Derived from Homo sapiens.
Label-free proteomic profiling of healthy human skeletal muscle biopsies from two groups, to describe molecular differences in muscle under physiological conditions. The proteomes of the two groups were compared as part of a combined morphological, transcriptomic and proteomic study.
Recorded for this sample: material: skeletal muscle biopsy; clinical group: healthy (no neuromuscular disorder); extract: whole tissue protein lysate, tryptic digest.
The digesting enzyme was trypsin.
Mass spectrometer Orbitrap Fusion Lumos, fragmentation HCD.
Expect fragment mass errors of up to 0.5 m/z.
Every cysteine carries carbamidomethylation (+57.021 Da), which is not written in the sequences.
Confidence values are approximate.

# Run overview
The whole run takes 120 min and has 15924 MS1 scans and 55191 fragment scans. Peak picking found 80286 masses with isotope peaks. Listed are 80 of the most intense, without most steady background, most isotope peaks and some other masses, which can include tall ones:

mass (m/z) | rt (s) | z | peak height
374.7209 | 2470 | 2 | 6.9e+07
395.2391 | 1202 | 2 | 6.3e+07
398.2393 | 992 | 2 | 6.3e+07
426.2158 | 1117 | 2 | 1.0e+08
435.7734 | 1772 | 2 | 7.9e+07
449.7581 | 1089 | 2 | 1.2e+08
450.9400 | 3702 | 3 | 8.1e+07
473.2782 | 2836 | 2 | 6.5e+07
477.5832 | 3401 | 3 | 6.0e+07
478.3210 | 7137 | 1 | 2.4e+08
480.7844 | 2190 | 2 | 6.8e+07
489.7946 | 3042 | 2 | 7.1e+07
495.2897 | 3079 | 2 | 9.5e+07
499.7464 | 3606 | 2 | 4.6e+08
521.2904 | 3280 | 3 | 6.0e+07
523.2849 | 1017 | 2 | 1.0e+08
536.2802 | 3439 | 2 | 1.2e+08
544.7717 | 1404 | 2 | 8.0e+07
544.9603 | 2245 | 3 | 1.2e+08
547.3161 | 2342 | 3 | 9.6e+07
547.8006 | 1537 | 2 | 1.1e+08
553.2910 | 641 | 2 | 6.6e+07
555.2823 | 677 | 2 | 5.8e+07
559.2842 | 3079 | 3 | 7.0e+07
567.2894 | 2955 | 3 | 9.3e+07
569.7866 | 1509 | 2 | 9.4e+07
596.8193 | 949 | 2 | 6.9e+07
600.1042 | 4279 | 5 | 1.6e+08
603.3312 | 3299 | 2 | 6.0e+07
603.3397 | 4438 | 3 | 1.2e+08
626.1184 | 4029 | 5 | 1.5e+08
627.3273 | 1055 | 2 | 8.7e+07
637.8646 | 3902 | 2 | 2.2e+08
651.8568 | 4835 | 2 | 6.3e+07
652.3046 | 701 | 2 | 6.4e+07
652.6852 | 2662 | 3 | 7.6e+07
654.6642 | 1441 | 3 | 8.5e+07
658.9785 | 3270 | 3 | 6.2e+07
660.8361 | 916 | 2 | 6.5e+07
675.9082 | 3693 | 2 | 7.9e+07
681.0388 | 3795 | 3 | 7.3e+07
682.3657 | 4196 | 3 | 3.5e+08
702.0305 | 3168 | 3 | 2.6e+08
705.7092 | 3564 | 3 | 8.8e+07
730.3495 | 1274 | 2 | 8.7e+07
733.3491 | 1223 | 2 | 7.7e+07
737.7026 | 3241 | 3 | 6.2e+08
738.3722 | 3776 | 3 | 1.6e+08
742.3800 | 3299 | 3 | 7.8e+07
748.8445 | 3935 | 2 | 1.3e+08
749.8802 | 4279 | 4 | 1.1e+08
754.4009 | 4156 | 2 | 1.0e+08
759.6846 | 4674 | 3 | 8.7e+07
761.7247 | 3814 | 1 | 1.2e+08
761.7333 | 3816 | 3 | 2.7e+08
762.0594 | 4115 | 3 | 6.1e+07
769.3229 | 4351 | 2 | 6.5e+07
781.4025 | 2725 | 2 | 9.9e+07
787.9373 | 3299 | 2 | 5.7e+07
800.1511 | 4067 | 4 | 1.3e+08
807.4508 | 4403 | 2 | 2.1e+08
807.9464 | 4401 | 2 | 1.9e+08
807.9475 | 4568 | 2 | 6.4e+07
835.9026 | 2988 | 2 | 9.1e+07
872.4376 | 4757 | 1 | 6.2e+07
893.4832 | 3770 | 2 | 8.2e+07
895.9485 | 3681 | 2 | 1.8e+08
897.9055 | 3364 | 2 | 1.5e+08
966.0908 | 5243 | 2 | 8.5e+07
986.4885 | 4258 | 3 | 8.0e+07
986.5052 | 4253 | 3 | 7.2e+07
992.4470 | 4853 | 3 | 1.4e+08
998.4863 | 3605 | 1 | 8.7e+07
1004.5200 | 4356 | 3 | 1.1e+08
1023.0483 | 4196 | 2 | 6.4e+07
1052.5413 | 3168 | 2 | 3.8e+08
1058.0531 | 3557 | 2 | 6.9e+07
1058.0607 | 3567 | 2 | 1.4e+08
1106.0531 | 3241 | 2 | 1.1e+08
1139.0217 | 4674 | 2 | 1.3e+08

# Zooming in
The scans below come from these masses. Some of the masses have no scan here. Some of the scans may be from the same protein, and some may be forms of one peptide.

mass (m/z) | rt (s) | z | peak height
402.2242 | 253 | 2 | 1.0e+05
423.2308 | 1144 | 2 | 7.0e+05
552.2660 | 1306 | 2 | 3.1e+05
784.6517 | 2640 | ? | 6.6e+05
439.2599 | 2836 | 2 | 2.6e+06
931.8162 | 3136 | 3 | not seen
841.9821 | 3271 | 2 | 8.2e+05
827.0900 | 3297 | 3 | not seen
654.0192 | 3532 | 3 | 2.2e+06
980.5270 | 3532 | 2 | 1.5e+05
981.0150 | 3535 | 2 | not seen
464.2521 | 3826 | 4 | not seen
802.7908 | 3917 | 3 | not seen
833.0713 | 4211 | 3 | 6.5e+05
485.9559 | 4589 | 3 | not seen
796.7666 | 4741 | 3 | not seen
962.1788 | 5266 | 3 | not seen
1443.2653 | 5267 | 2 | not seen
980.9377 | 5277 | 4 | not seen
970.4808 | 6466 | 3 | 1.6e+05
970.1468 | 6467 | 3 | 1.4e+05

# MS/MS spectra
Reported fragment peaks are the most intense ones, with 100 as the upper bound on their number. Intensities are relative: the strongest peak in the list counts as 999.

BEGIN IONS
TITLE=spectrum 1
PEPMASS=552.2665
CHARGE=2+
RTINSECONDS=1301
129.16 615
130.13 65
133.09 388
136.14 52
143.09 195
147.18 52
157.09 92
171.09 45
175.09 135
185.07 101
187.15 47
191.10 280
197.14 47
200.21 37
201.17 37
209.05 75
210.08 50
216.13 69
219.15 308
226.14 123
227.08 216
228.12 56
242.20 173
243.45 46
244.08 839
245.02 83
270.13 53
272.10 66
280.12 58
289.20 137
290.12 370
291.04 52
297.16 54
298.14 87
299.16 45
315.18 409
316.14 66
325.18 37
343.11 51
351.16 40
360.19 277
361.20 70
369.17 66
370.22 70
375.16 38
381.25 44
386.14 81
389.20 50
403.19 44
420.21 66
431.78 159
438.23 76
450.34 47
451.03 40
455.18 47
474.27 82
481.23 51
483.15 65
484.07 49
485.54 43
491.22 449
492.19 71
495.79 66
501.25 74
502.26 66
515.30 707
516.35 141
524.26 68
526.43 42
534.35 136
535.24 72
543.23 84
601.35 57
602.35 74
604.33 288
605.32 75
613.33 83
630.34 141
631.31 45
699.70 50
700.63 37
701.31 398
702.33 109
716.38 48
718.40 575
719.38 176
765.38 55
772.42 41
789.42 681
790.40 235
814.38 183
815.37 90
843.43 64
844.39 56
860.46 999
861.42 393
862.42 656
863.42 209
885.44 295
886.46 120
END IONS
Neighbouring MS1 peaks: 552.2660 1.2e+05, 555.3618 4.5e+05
Peptide candidates:
1) DQAANLMANR (99%)
Protein: Dystrophin (DMD, P11532)
Ion assignments: 175.09 is y_1, 289.20 is y_2, 360.19 is y_3, 491.22 is y_4, 604.33 is y_5, 718.40 is y_6, 789.42 is y_7, 860.46 is y_8, 244.08 is b_2, 315.18 is b_3, 386.14 is b_4, 613.33 is b_6, 157.09 is y_1-H2O, 272.10 is y_2-NH3, 474.27 is y_4-NH3, 772.42 is y_7-NH3, 843.43 is y_8-NH3, 226.14 is b_2-H2O, 227.08 is b_2-NH3, 297.16 is b_3-H2O, 298.14 is b_3-NH3, 369.17 is b_4-NH3, 483.15 is b_5-NH3, 216.13 is a_2, 716.38 is a_7, 543.23 is precursor-H2O 2+, 361.20 is y_3 isotope, 492.19 is y_4 isotope, 605.32 is y_5 isotope, 719.38 is y_6 isotope, 790.40 is y_7 isotope, 861.42 is y_8 isotope

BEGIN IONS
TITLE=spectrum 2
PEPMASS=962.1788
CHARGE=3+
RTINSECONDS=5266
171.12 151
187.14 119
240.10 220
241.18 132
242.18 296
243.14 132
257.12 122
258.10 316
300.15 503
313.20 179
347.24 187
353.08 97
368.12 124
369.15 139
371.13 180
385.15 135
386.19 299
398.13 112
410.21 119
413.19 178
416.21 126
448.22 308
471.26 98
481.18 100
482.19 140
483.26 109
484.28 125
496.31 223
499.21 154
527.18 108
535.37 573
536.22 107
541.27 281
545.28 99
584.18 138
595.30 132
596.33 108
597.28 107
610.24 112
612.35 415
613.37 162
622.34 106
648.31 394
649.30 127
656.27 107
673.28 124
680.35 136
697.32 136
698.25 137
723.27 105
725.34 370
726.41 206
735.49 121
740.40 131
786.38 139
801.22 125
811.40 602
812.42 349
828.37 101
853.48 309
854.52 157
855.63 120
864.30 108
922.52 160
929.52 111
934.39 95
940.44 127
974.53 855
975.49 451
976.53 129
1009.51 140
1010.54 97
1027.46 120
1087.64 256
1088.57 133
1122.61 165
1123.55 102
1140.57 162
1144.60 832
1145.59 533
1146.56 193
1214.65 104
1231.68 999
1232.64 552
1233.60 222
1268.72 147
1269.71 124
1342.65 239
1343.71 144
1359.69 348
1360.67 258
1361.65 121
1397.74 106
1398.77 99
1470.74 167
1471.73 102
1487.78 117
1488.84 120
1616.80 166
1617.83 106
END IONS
Peptide candidates:
1) LGELQALQSSLQEQQSGLYYLSTTVK (90%)
Protein: Dystrophin (DMD, P11532)
Ion assignments: 347.24 is y_3, 448.22 is y_4, 535.37 is y_5, 648.31 is y_6, 811.40 is y_7, 974.53 is y_8, 1087.64 is y_9, 1144.60 is y_10, 1231.68 is y_11, 1359.69 is y_12, 680.35 is y_12 2+, 1487.78 is y_13, 1616.80 is y_14, 929.52 is y_16 2+, 171.12 is b_2, 300.15 is b_3, 413.19 is b_4, 541.27 is b_5, 612.35 is b_6, 725.34 is b_7, 853.48 is b_8, 940.44 is b_9, 1027.46 is b_10, 1140.57 is b_11, 1268.72 is b_12, 1397.74 is b_13, 1214.65 is y_11-NH3, 1342.65 is y_12-NH3, 1470.74 is y_13-NH3, 595.30 is b_6-NH3, 922.52 is b_9-H2O, 1009.51 is b_10-H2O, 1122.61 is b_11-H2O, 536.22 is y_5 isotope, 613.37 is b_6 isotope, 649.30 is y_6 isotope, 726.41 is b_7 isotope, 812.42 is y_7 isotope, 854.52 is b_8 isotope, 975.49 is y_8 isotope, 1088.57 is y_9 isotope, 1145.59 is y_10 isotope, 1232.64 is y_11 isotope, 1343.71 is y_12-NH3 isotope, 1360.67 is y_12 isotope, 1398.77 is b_13 isotope, 1471.73 is y_13-NH3 isotope, 1488.84 is y_13 isotope, 1617.83 is y_14 isotope

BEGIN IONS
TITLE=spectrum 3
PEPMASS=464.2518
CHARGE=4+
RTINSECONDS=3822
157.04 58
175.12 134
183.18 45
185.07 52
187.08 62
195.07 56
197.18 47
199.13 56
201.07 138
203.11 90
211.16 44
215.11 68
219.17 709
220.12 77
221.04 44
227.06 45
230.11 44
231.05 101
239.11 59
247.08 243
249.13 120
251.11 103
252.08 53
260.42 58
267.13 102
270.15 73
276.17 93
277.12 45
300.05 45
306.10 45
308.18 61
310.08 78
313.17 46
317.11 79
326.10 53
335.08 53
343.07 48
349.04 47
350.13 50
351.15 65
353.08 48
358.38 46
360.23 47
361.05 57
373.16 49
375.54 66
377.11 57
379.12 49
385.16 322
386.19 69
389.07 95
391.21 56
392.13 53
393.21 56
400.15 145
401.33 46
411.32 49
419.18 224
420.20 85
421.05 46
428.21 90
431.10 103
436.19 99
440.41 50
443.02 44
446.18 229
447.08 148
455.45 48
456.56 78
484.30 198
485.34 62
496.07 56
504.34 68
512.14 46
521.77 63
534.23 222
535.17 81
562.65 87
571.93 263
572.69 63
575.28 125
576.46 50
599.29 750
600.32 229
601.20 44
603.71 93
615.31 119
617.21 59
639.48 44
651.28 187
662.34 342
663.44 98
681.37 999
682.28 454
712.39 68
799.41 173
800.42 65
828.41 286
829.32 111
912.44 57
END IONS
Peptide candidates:
1) RLDVDITELHSWITR (99%)
Protein: Dystrophin (DMD, P11532)
Ion assignments: 175.12 is y_1, 276.17 is y_2, 575.28 is y_4, 662.34 is y_5, 799.41 is y_6, 400.15 is y_6 2+, 912.44 is y_7, 571.93 is y_9 2+, 270.15 is b_2, 385.16 is b_3, 484.30 is b_4, 599.29 is b_5, 712.39 is b_6, 157.04 is y_1-H2O, 386.19 is b_3 isotope, 485.34 is b_4 isotope, 576.46 is y_4 isotope, 600.32 is b_5 isotope, 663.44 is y_5 isotope, 800.42 is y_6 isotope

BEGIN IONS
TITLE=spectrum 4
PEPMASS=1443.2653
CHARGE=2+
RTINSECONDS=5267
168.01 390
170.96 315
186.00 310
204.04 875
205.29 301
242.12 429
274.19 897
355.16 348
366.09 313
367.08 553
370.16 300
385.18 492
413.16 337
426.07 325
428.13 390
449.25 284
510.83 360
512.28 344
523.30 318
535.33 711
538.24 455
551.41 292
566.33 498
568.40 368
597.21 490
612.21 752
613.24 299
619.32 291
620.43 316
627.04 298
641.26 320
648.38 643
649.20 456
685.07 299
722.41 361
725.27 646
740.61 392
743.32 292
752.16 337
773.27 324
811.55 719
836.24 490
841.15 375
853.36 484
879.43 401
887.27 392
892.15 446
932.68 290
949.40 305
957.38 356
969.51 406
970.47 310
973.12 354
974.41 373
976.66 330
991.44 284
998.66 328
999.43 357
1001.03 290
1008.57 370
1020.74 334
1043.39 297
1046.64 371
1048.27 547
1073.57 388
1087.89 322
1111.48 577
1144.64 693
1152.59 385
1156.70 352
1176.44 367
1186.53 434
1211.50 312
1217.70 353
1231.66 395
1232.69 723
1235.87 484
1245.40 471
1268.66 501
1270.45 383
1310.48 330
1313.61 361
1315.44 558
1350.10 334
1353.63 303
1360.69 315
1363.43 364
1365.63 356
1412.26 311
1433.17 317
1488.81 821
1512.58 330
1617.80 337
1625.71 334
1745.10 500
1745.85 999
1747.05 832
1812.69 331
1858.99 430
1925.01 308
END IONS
Against scan 2, the neutral mass is about 1.00 Da heavier. Shared peaks include that scan's b_8, b_12, y_5, y_6, y_7, y_8, y_10 and y_11.
Peptide candidates:
1) LGELQALQSSLQEQQ(deam)SGLYYLSTTVK (80%)
2) LGELQALQSSLQEQ(deam)QSGLYYLSTTVK (5%)
Protein: Dystrophin (DMD, P11532)
Ion assignments, assuming the first: 535.33 is y_5, 648.38 is y_6, 811.55 is y_7, 974.41 is y_8, 1144.64 is y_10, 1231.66 is y_11, 1360.69 is y_12, 1488.81 is y_13, 1617.80 is y_14, 1745.85 is y_15, 1858.99 is y_16, 170.96 is b_2, 413.16 is b_4, 612.21 is b_6, 725.27 is b_7, 853.36 is b_8, 1268.66 is b_12, 523.30 is b_5-H2O, 613.24 is b_6 isotope

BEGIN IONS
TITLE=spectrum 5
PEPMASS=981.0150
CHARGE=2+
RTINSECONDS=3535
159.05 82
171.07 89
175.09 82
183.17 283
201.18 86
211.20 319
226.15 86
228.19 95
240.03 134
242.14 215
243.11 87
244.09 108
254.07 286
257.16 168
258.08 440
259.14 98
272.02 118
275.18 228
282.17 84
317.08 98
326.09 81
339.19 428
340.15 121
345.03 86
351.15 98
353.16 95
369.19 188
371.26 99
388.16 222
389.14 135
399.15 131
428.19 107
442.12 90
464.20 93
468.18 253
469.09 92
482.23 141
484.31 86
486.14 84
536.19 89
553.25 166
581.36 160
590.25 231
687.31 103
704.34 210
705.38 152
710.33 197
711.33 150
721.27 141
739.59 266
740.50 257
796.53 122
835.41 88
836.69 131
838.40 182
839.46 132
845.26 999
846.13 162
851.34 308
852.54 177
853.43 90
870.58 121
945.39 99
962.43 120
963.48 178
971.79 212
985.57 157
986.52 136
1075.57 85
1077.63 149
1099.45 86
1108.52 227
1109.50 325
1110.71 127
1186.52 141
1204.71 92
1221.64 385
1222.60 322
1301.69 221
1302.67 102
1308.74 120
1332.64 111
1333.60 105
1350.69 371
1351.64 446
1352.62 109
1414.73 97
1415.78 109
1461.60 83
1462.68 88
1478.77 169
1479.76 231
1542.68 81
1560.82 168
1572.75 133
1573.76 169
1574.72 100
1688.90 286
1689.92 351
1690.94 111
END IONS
Peptide candidates:
1) ASIPLKELEQ(deam)FNSDIQK (95%)
Protein: Dystrophin (DMD, P11532)
Ion assignments: 275.18 is y_2, 388.16 is y_3, 590.25 is y_5, 704.34 is y_6, 851.34 is y_7, 1109.50 is y_9, 1222.60 is y_10, 1351.64 is y_11, 1479.76 is y_12, 1689.92 is y_14, 845.26 is y_14 2+, 159.05 is b_2, 272.02 is b_3, 369.19 is b_4, 482.23 is b_5, 739.59 is b_7, 1573.76 is b_14, 257.16 is y_2-H2O, 371.26 is y_3-NH3, 687.31 is y_6-NH3, 962.43 is y_8-H2O, 1462.68 is y_12-NH3, 254.07 is b_3-H2O, 351.15 is b_4-H2O, 464.20 is b_5-H2O, 244.09 is a_3, 963.48 is y_8-NH3 or b_9-H2O, 1352.62 is y_11 isotope, 1574.72 is b_14 isotope, 1690.94 is y_14 isotope

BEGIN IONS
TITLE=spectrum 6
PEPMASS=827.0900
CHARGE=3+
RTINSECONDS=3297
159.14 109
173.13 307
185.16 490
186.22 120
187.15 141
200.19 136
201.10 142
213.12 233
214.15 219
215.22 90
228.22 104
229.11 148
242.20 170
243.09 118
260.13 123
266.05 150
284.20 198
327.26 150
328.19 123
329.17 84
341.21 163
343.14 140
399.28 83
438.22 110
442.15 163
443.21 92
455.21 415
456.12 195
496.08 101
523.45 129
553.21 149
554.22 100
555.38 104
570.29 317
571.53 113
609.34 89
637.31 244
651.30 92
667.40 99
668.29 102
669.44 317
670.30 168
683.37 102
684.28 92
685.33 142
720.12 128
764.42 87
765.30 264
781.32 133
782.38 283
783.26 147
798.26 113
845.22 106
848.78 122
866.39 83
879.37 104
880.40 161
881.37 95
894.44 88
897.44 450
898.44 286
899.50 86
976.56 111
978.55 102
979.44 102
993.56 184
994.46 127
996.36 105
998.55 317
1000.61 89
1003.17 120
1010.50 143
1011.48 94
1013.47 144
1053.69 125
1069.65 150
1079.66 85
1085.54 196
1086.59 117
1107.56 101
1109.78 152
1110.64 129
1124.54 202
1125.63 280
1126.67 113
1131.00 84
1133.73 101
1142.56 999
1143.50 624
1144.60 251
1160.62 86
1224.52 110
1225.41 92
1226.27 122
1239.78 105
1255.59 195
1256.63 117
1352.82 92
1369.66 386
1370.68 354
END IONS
Peptide candidates:
1) VLQN(deam)NNVDLVNIGSTDIVDGNHK (50%)
2) VLQNNN(deam)VDLVNIGSTDIVDGNHK (25%)
3) VLQNN(deam)NVDLVNIGSTDIVDGNHK (20%)
The fragments leave the site open.
Protein: Dystrophin (DMD, P11532)
Ion assignments, assuming the first: 284.20 is y_2, 455.21 is y_4, 782.38 is y_7, 897.44 is y_8, 998.55 is y_9, 1085.54 is y_10, 1142.56 is y_11, 1255.59 is y_12, 1369.66 is y_13, 685.33 is y_13 2+, 213.12 is b_2, 341.21 is b_3, 651.30 is y_6-H2O, 764.42 is y_7-H2O, 185.16 is a_2, 438.22 is b_4-H2O or y_4-NH3, 553.21 is y_5-NH3 or b_5-NH3, 570.29 is y_5 or b_5, 669.44 is b_12 2+ or y_6, 880.40 is b_8-H2O or y_8-NH3, 783.26 is y_7 isotope, 1086.59 is y_10 isotope, 1143.50 is y_11 isotope, 1256.63 is y_12 isotope, 1370.68 is y_13 isotope

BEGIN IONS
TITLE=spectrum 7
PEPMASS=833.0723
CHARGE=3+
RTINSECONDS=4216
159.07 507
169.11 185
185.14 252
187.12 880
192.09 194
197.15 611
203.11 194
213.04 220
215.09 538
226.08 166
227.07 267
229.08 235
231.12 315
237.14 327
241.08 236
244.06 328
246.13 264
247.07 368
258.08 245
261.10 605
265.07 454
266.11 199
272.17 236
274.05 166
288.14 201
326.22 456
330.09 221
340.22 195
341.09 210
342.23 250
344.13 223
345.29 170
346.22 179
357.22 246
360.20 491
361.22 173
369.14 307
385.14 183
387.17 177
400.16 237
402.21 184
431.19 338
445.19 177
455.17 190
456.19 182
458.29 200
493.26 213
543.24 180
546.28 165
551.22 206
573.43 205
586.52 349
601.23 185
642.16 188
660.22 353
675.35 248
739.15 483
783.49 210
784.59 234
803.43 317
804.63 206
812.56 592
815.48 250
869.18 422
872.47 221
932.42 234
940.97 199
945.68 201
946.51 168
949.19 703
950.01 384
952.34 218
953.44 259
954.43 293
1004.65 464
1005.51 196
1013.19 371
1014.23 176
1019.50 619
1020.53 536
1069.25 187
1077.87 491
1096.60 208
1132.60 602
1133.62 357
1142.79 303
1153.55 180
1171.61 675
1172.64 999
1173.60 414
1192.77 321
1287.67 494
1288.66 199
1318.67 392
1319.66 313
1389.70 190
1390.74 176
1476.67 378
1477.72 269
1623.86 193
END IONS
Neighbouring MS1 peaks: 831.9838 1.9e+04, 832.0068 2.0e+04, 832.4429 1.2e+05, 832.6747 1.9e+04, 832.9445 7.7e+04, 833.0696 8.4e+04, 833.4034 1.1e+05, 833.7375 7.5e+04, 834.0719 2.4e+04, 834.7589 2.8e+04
Peptide candidates:
1) LTEEQCLFSAWLSEKEDAVNK (99%)
Protein: Dystrophin (DMD, P11532)
Ion assignments: 261.10 is y_2, 360.20 is y_3, 431.19 is y_4, 546.28 is y_5, 675.35 is y_6, 803.43 is y_7, 402.21 is y_7 2+, 932.42 is y_8, 1019.50 is y_9, 1132.60 is y_10, 1318.67 is y_11, 660.22 is y_11 2+, 1389.70 is y_12, 1476.67 is y_13, 739.15 is y_13 2+, 1623.86 is y_14, 812.56 is y_14 2+, 869.18 is y_15 2+, 949.19 is y_16 2+, 1013.19 is y_17 2+, 1077.87 is y_18 2+, 1192.77 is y_20 2+, 215.09 is b_2, 344.13 is b_3, 601.23 is b_5, 783.49 is b_13 2+, 342.23 is y_3-H2O, 197.15 is b_2-H2O, 455.17 is b_4-H2O, 187.12 is a_2, 445.19 is a_4, 159.07 is imm. W, 361.22 is y_3 isotope, 804.63 is y_7 isotope, 1133.62 is y_10 isotope, 1319.66 is y_11 isotope, 1390.74 is y_12 isotope, 1477.72 is y_13 isotope

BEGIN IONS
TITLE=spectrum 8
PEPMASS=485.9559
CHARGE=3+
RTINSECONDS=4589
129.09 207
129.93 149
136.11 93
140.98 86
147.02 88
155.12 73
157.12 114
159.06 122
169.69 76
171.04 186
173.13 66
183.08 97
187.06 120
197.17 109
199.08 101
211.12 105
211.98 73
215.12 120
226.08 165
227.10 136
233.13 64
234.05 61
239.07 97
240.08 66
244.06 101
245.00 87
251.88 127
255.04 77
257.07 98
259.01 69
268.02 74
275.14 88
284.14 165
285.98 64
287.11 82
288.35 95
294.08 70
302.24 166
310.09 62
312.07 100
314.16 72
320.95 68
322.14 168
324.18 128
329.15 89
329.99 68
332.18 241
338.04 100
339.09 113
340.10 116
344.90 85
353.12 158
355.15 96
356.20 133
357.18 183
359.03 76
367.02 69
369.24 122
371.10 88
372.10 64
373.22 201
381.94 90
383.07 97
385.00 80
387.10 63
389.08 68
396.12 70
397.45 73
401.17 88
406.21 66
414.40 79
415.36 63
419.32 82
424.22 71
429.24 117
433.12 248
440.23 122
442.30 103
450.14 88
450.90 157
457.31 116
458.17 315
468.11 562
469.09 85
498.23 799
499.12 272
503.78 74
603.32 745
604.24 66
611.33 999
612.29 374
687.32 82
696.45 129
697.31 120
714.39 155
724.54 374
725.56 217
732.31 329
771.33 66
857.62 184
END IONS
Peptide candidates:
1) RLLDLLEGLTGQK (99%)
Protein: Dystrophin (DMD, P11532)
Ion assignments: 147.02 is y_1, 275.14 is y_2, 332.18 is y_3, 433.12 is y_4, 603.32 is y_6, 302.24 is y_6 2+, 732.31 is y_7, 498.23 is b_4, 611.33 is b_5, 724.54 is b_6, 257.07 is y_2-H2O, 314.16 is y_3-H2O, 129.09 is a_1 or y_1-H2O, 499.12 is b_4 isotope, 604.24 is y_6 isotope, 612.29 is b_5 isotope, 725.56 is b_6 isotope

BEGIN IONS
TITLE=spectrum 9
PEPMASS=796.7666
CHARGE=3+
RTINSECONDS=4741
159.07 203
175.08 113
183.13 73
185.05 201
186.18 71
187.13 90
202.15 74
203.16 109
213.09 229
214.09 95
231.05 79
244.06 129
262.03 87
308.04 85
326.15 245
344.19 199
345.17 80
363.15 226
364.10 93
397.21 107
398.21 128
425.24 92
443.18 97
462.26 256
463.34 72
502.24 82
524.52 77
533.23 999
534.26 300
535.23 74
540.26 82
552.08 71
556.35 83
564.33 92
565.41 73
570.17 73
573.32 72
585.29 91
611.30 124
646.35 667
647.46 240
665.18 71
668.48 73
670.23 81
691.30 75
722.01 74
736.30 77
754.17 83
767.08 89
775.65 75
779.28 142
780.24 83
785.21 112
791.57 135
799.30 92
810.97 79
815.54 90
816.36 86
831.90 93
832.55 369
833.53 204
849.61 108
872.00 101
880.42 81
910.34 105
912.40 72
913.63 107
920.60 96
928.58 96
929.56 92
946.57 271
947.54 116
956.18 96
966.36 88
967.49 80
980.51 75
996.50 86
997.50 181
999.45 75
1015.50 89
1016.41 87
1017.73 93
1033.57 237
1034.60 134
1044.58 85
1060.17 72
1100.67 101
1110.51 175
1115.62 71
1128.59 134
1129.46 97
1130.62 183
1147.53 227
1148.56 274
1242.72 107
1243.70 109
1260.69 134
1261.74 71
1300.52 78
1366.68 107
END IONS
Peptide candidates:
1) ETLVEDKLSLLNSNWIAVTSR (99%)
Protein: Dystrophin (DMD, P11532)
Ion assignments: 175.08 is y_1, 262.03 is y_2, 363.15 is y_3, 462.26 is y_4, 533.23 is y_5, 646.35 is y_6, 832.55 is y_7, 946.57 is y_8, 1033.57 is y_9, 1147.53 is y_10, 1260.69 is y_11, 231.05 is b_2, 344.19 is b_3, 443.18 is b_4, 1015.50 is b_9, 1128.59 is b_10, 872.00 is b_15 2+, 213.09 is b_2-H2O, 326.15 is b_3-H2O, 425.24 is b_4-H2O, 997.50 is b_9-H2O, 203.16 is a_2, 928.58 is b_8 or b_16 2+, 159.07 is imm. W, 463.34 is y_4 isotope, 534.26 is y_5 isotope, 647.46 is y_6 isotope, 833.53 is y_7 isotope, 947.54 is y_8 isotope, 1034.60 is y_9 isotope, 1129.46 is b_10 isotope, 1261.74 is y_11 isotope

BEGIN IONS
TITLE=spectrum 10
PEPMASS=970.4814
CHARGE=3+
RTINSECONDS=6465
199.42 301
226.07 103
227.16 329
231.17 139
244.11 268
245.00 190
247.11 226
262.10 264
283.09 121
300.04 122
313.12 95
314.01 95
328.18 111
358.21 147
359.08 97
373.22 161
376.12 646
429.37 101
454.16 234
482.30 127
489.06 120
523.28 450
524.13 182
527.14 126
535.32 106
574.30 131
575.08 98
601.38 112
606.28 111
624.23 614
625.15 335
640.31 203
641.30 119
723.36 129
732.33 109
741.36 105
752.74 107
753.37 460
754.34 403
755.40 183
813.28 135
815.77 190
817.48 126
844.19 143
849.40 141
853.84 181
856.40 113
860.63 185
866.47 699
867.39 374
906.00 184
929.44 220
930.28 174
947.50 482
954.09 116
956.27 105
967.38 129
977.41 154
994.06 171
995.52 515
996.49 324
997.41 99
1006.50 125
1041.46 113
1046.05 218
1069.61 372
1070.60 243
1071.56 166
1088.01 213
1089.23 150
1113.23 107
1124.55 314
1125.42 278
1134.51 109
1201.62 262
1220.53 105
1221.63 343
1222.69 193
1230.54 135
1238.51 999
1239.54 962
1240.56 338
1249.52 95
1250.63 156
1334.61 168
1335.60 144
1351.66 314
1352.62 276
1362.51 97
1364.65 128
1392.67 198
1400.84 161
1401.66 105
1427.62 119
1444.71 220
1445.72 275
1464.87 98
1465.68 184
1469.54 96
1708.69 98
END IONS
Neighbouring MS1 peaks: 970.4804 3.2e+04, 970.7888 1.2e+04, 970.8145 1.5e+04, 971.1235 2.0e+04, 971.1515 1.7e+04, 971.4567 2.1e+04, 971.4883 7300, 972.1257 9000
Peptide candidates:
1) ILAQTLTDGGVMDELINEELETFNSR picked at isotope +1 (90%)
Protein: Dystrophin (DMD, P11532)
Ion assignments: 376.12 is y_3, 523.28 is y_4, 624.23 is y_5, 753.37 is y_6, 866.47 is y_7, 995.52 is y_8, 1124.55 is y_9, 1238.51 is y_10, 1351.66 is y_11, 1464.87 is y_12, 1708.69 is y_14, 227.16 is b_2, 856.40 is b_8, 1069.61 is b_11, 1444.71 is b_14, 244.11 is y_2-H2O, 358.21 is y_3-H2O, 606.28 is y_5-H2O, 849.40 is y_7-NH3, 1220.53 is y_10-H2O, 1334.61 is y_11-NH3, 262.10 is y_2 or y_4 2+, 524.13 is y_4 isotope, 625.15 is y_5 isotope, 867.39 is y_7 isotope, 996.49 is y_8 isotope, 1070.60 is b_11 isotope, 1125.42 is y_9 isotope, 1239.54 is y_10 isotope, 1335.60 is y_11-NH3 isotope, 1352.62 is y_11 isotope

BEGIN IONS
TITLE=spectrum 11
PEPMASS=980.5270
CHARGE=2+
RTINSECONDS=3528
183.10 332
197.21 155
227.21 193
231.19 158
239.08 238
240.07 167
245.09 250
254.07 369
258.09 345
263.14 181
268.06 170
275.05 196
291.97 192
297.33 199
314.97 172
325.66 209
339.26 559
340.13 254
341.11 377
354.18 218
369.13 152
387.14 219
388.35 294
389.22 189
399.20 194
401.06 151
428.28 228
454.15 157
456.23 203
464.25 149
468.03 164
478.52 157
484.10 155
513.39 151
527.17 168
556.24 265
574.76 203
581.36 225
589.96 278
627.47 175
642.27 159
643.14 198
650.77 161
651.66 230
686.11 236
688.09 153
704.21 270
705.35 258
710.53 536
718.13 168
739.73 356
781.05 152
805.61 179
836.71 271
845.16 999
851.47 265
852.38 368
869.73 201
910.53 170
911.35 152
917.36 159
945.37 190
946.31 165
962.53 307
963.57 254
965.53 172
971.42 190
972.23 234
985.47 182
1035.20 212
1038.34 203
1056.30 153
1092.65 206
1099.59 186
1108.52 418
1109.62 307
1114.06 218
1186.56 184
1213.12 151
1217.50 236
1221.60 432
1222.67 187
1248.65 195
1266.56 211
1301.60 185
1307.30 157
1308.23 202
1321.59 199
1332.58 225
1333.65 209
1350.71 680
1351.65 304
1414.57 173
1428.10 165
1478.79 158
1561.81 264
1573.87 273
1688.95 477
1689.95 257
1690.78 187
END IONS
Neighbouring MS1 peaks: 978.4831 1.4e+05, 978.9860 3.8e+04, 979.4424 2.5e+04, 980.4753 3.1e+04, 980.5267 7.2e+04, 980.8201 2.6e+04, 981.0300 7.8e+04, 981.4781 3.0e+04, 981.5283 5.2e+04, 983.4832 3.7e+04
Compared with scan 5, this peptide measures about 0.98 Da lighter. The peaks in common include that scan's b_4, y_2, y_3, y_6, y_7 and y_14 2+.
Peptide candidates:
1) ASIPLKELEQFNSDIQK (99%)
Protein: Dystrophin (DMD, P11532)
Ion assignments: 275.05 is y_2, 388.35 is y_3, 704.21 is y_6, 851.47 is y_7, 1108.52 is y_9, 1221.60 is y_10, 1350.71 is y_11, 1478.79 is y_12, 1688.95 is y_14, 845.16 is y_14 2+, 369.13 is b_4, 852.38 is b_8, 258.09 is y_2-NH3, 254.07 is b_3-H2O, 464.25 is b_5-H2O, 1092.65 is b_10-NH3, 739.73 is y_12 2+ or b_7, 971.42 is precursor-H2O 2+, 1222.67 is y_10 isotope, 1351.65 is y_11 isotope, 1689.95 is y_14 isotope

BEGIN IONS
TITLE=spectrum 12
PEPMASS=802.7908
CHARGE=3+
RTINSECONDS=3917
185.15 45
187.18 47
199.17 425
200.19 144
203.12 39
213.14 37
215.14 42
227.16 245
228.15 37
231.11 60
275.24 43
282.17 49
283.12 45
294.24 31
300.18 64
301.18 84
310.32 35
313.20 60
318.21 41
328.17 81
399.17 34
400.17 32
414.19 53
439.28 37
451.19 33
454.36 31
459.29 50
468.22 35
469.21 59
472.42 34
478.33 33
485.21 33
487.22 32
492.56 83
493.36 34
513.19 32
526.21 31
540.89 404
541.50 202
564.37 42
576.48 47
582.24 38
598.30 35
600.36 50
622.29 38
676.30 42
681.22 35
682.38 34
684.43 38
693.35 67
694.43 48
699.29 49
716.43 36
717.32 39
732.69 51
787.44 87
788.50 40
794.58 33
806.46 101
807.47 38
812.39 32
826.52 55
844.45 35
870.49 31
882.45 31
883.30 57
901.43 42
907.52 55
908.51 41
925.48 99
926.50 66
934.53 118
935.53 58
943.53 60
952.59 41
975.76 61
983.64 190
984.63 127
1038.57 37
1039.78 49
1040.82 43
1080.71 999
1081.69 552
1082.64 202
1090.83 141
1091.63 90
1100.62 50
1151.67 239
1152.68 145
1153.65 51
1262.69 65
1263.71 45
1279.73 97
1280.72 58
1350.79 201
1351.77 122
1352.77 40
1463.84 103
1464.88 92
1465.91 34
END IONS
Peptide candidates:
1) LLTESVNSVIAQAPPVAQEALKK (99%)
Protein: Dystrophin (DMD, P11532)
Ion assignments: 275.24 is y_2, 459.29 is y_4, 716.43 is y_6, 787.44 is y_7, 983.64 is y_9, 492.56 is y_9 2+, 1080.71 is y_10, 540.89 is y_10 2+, 1151.67 is y_11, 576.48 is y_11 2+, 1279.73 is y_12, 1350.79 is y_13, 1463.84 is y_14, 1090.83 is y_21 2+, 227.16 is b_2, 328.17 is b_3, 844.45 is b_8, 943.53 is b_9, 564.37 is b_11 2+, 439.28 is b_4-H2O, 925.48 is b_9-H2O, 1038.57 is b_10-H2O, 199.17 is a_2, 300.18 is a_3, 788.50 is y_7 isotope, 984.63 is y_9 isotope, 1081.69 is y_10 isotope, 1152.68 is y_11 isotope, 1280.72 is y_12 isotope, 1351.77 is y_13 isotope, 1464.88 is y_14 isotope

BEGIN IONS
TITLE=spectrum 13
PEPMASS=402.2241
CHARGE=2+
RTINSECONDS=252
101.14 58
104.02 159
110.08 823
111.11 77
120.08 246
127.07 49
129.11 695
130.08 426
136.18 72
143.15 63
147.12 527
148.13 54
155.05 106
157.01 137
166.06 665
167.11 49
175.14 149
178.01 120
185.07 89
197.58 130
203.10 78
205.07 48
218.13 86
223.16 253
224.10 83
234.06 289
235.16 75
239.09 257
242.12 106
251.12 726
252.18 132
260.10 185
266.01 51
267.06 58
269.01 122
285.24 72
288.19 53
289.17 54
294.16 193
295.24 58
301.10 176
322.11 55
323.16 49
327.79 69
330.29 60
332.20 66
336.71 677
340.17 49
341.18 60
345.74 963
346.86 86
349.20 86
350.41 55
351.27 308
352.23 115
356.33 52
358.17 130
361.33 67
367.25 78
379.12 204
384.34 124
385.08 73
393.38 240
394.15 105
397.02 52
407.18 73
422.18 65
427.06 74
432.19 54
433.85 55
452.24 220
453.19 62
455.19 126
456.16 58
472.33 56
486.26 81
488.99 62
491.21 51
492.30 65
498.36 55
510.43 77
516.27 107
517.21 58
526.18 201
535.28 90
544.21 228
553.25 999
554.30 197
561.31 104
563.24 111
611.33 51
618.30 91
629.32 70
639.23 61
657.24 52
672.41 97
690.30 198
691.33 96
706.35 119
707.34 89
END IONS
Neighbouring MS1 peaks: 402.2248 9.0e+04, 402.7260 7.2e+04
Peptide candidates:
1) IHTTGFK (99%)
Protein: Dystrophin (DMD, P11532)
Ion assignments: 147.12 is y_1, 294.16 is y_2, 351.27 is y_3, 452.24 is y_4, 553.25 is y_5, 690.30 is y_6, 345.74 is y_6 2+, 251.12 is b_2, 352.23 is b_3, 657.24 is b_6, 129.11 is y_1-H2O, 535.28 is y_5-H2O, 492.30 is b_5-H2O, 639.23 is b_6-H2O, 223.16 is a_2, 393.38 is precursor-H2O 2+, 110.08 is imm. H, 120.08 is imm. F, 554.30 is y_5 isotope, 691.33 is y_6 isotope

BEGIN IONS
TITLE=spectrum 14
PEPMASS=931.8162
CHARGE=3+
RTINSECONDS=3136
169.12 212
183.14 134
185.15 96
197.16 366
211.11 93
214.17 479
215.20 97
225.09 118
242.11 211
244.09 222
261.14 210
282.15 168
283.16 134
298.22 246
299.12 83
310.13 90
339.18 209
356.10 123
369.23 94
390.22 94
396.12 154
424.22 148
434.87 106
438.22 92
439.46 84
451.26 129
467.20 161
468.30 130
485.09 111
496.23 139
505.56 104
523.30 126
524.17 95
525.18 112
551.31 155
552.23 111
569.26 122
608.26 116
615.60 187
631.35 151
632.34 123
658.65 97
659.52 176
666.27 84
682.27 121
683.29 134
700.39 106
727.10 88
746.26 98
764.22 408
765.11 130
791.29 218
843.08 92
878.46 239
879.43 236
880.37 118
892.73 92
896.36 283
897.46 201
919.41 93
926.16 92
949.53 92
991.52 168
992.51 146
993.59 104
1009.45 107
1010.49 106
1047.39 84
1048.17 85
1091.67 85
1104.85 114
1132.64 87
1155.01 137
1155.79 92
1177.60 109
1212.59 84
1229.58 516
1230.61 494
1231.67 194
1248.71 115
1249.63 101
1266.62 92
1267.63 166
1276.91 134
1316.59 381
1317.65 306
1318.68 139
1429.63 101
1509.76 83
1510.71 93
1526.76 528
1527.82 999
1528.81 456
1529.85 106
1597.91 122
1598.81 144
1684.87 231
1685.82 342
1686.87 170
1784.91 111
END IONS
Peptide candidates:
1) QLNETGGPVLVSAPISPEEQDKLENK picked at isotope +1 (40%)
2) QLNETGGPVLVSAPISPEEQ(deam)DKLENK (40%)
The extra dalton could be deamidation or an isotope peak.
Protein: Dystrophin (DMD, P11532), if the peptide is right
Ion assignments, assuming the first: 261.14 is y_2, 390.22 is y_3, 631.35 is y_5, 746.26 is y_6, 1132.64 is y_9, 1229.58 is y_10, 1316.59 is y_11, 1429.63 is y_12, 1526.76 is y_13, 764.22 is y_13 2+, 1597.91 is y_14, 1684.87 is y_15, 843.08 is y_15 2+, 892.73 is y_16 2+, 1047.39 is y_19 2+, 242.11 is b_2, 356.10 is b_3, 700.39 is b_7, 896.36 is b_9, 1009.45 is b_10, 244.09 is y_2-NH3, 1212.59 is y_10-NH3, 1509.76 is y_13-NH3, 225.09 is b_2-NH3, 339.18 is b_3-NH3, 467.20 is b_4-H2O, 569.26 is b_5-NH3, 683.29 is b_7-NH3, 878.46 is b_9-H2O, 991.52 is b_10-H2O, 1177.60 is b_12-H2O, 214.17 is a_2, 682.27 is b_7-H2O or b_14 2+, 1266.62 is b_13 or b_24 2+, 897.46 is b_9 isotope, 1230.61 is y_10 isotope, 1317.65 is y_11 isotope, 1510.71 is y_13-NH3 isotope, 1598.81 is y_14 isotope

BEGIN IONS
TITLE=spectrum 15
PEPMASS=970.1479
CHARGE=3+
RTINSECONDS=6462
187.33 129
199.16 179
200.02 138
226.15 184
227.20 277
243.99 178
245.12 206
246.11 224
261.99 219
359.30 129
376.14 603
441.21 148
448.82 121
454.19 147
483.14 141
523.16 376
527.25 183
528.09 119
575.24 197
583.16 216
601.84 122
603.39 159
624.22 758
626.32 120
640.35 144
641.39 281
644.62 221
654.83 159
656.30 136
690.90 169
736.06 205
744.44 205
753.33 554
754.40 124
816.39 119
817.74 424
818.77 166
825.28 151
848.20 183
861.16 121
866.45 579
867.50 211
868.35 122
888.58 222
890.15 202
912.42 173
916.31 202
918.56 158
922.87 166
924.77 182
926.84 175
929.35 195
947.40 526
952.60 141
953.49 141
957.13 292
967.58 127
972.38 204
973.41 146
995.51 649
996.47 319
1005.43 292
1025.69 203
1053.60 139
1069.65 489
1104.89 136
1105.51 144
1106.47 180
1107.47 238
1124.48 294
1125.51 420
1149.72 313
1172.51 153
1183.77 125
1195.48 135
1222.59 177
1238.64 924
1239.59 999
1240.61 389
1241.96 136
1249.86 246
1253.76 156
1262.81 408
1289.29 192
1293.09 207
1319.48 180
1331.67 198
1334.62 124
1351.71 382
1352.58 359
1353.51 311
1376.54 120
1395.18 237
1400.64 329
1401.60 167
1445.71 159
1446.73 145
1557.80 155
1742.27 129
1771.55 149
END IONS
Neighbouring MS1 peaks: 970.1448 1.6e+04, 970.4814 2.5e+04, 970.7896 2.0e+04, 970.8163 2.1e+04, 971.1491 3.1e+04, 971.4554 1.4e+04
Peptide candidates:
1) ILAQTLTDGGVMDELINEELETFNSR (99%)
Protein: Dystrophin (DMD, P11532)
Ion assignments: 376.14 is y_3, 523.16 is y_4, 624.22 is y_5, 753.33 is y_6, 866.45 is y_7, 995.51 is y_8, 1124.48 is y_9, 1238.64 is y_10, 1351.71 is y_11, 1241.96 is y_22 2+, 227.20 is b_2, 527.25 is b_5, 640.35 is b_6, 1069.65 is b_11, 1557.80 is b_15, 245.12 is y_2-NH3, 1107.47 is y_9-NH3, 1334.62 is y_11-NH3, 952.60 is b_10-H2O, 953.49 is b_10-NH3, 199.16 is a_2, 754.40 is y_6 isotope, 867.50 is y_7 isotope, 996.47 is y_8 isotope, 1352.58 is y_11 isotope

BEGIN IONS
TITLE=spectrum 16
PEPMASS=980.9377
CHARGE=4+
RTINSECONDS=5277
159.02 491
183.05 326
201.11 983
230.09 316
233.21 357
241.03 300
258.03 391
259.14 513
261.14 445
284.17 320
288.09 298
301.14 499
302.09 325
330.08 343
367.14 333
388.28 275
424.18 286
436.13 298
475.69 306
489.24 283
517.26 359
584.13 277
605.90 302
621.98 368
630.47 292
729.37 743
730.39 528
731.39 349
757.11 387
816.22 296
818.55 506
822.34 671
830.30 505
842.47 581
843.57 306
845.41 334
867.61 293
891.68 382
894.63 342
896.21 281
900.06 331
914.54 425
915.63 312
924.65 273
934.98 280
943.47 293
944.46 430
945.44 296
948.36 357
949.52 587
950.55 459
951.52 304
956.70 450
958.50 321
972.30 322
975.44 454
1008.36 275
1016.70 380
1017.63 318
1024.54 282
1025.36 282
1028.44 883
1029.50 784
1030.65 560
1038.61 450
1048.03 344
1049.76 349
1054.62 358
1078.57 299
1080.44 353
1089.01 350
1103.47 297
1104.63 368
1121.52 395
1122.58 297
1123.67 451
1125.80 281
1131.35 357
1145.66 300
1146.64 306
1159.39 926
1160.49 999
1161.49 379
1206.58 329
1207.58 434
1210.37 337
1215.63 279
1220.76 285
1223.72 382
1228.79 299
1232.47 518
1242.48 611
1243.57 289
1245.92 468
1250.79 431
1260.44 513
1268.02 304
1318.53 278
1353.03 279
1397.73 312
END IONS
Peptide candidates:
1) DLSEMHEWMTQAEEEYLERDFEYKTPDELQK picked at isotope +1 (95%)
Protein: Dystrophin (DMD, P11532)
Ion assignments: 388.28 is y_3, 517.26 is y_4, 729.37 is y_6, 830.30 is y_7, 958.50 is y_8, 1121.52 is y_9, 1397.73 is y_11, 1028.44 is b_8, 1159.39 is b_9, 1260.44 is b_10, 1103.47 is y_9-H2O, 201.11 is a_2, 288.09 is a_3, 159.02 is imm. W, 1122.58 is y_9 isotope

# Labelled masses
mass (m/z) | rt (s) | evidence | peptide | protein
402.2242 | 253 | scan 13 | IHTTGFK | DMD
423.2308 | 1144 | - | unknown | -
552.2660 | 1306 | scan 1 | DQAANLMANR | DMD
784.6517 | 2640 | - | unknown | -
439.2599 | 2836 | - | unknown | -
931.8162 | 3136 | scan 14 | QLNETGGPVLVSAPISPEEQDKLENK picked at isotope +1 (only a guess) | DMD, if the peptide is right
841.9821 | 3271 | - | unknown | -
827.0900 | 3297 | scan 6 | VLQN(deam)NNVDLVNIGSTDIVDGNHK (site uncertain) | DMD
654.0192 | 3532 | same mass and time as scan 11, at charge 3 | ASIPLKELEQFNSDIQK | DMD
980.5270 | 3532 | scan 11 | ASIPLKELEQFNSDIQK | DMD
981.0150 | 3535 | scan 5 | ASIPLKELEQ(deam)FNSDIQK | DMD
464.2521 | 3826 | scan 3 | RLDVDITELHSWITR | DMD
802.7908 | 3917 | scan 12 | LLTESVNSVIAQAPPVAQEALKK | DMD
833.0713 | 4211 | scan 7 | LTEEQCLFSAWLSEKEDAVNK | DMD
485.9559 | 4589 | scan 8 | RLLDLLEGLTGQK | DMD
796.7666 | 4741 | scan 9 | ETLVEDKLSLLNSNWIAVTSR | DMD
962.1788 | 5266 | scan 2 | LGELQALQSSLQEQQSGLYYLSTTVK | DMD
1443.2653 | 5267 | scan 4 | LGELQALQSSLQEQQ(deam)SGLYYLSTTVK (uncertain) | DMD
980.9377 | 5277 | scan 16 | DLSEMHEWMTQAEEEYLERDFEYKTPDELQK picked at isotope +1 | DMD
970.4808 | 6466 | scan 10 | ILAQTLTDGGVMDELINEELETFNSR picked at isotope +1 | DMD
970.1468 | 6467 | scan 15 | ILAQTLTDGGVMDELINEELETFNSR | DMD

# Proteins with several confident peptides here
- Scans 1, 2, 3, 4, 5, 6, 7, 8, 9, 10, 11, 12, 13, 15 and 16: 12 peptides of Dystrophin (DMD, P11532). These scans cover residues 49-61, 83-105, 564-591, 723-737, 979-1004, 1165-1195, 1216-1238, 1325-1350, 1646-1666, 1736-1745 and 1776-1792 of its 3685 residues. Scan 14 may belong here too.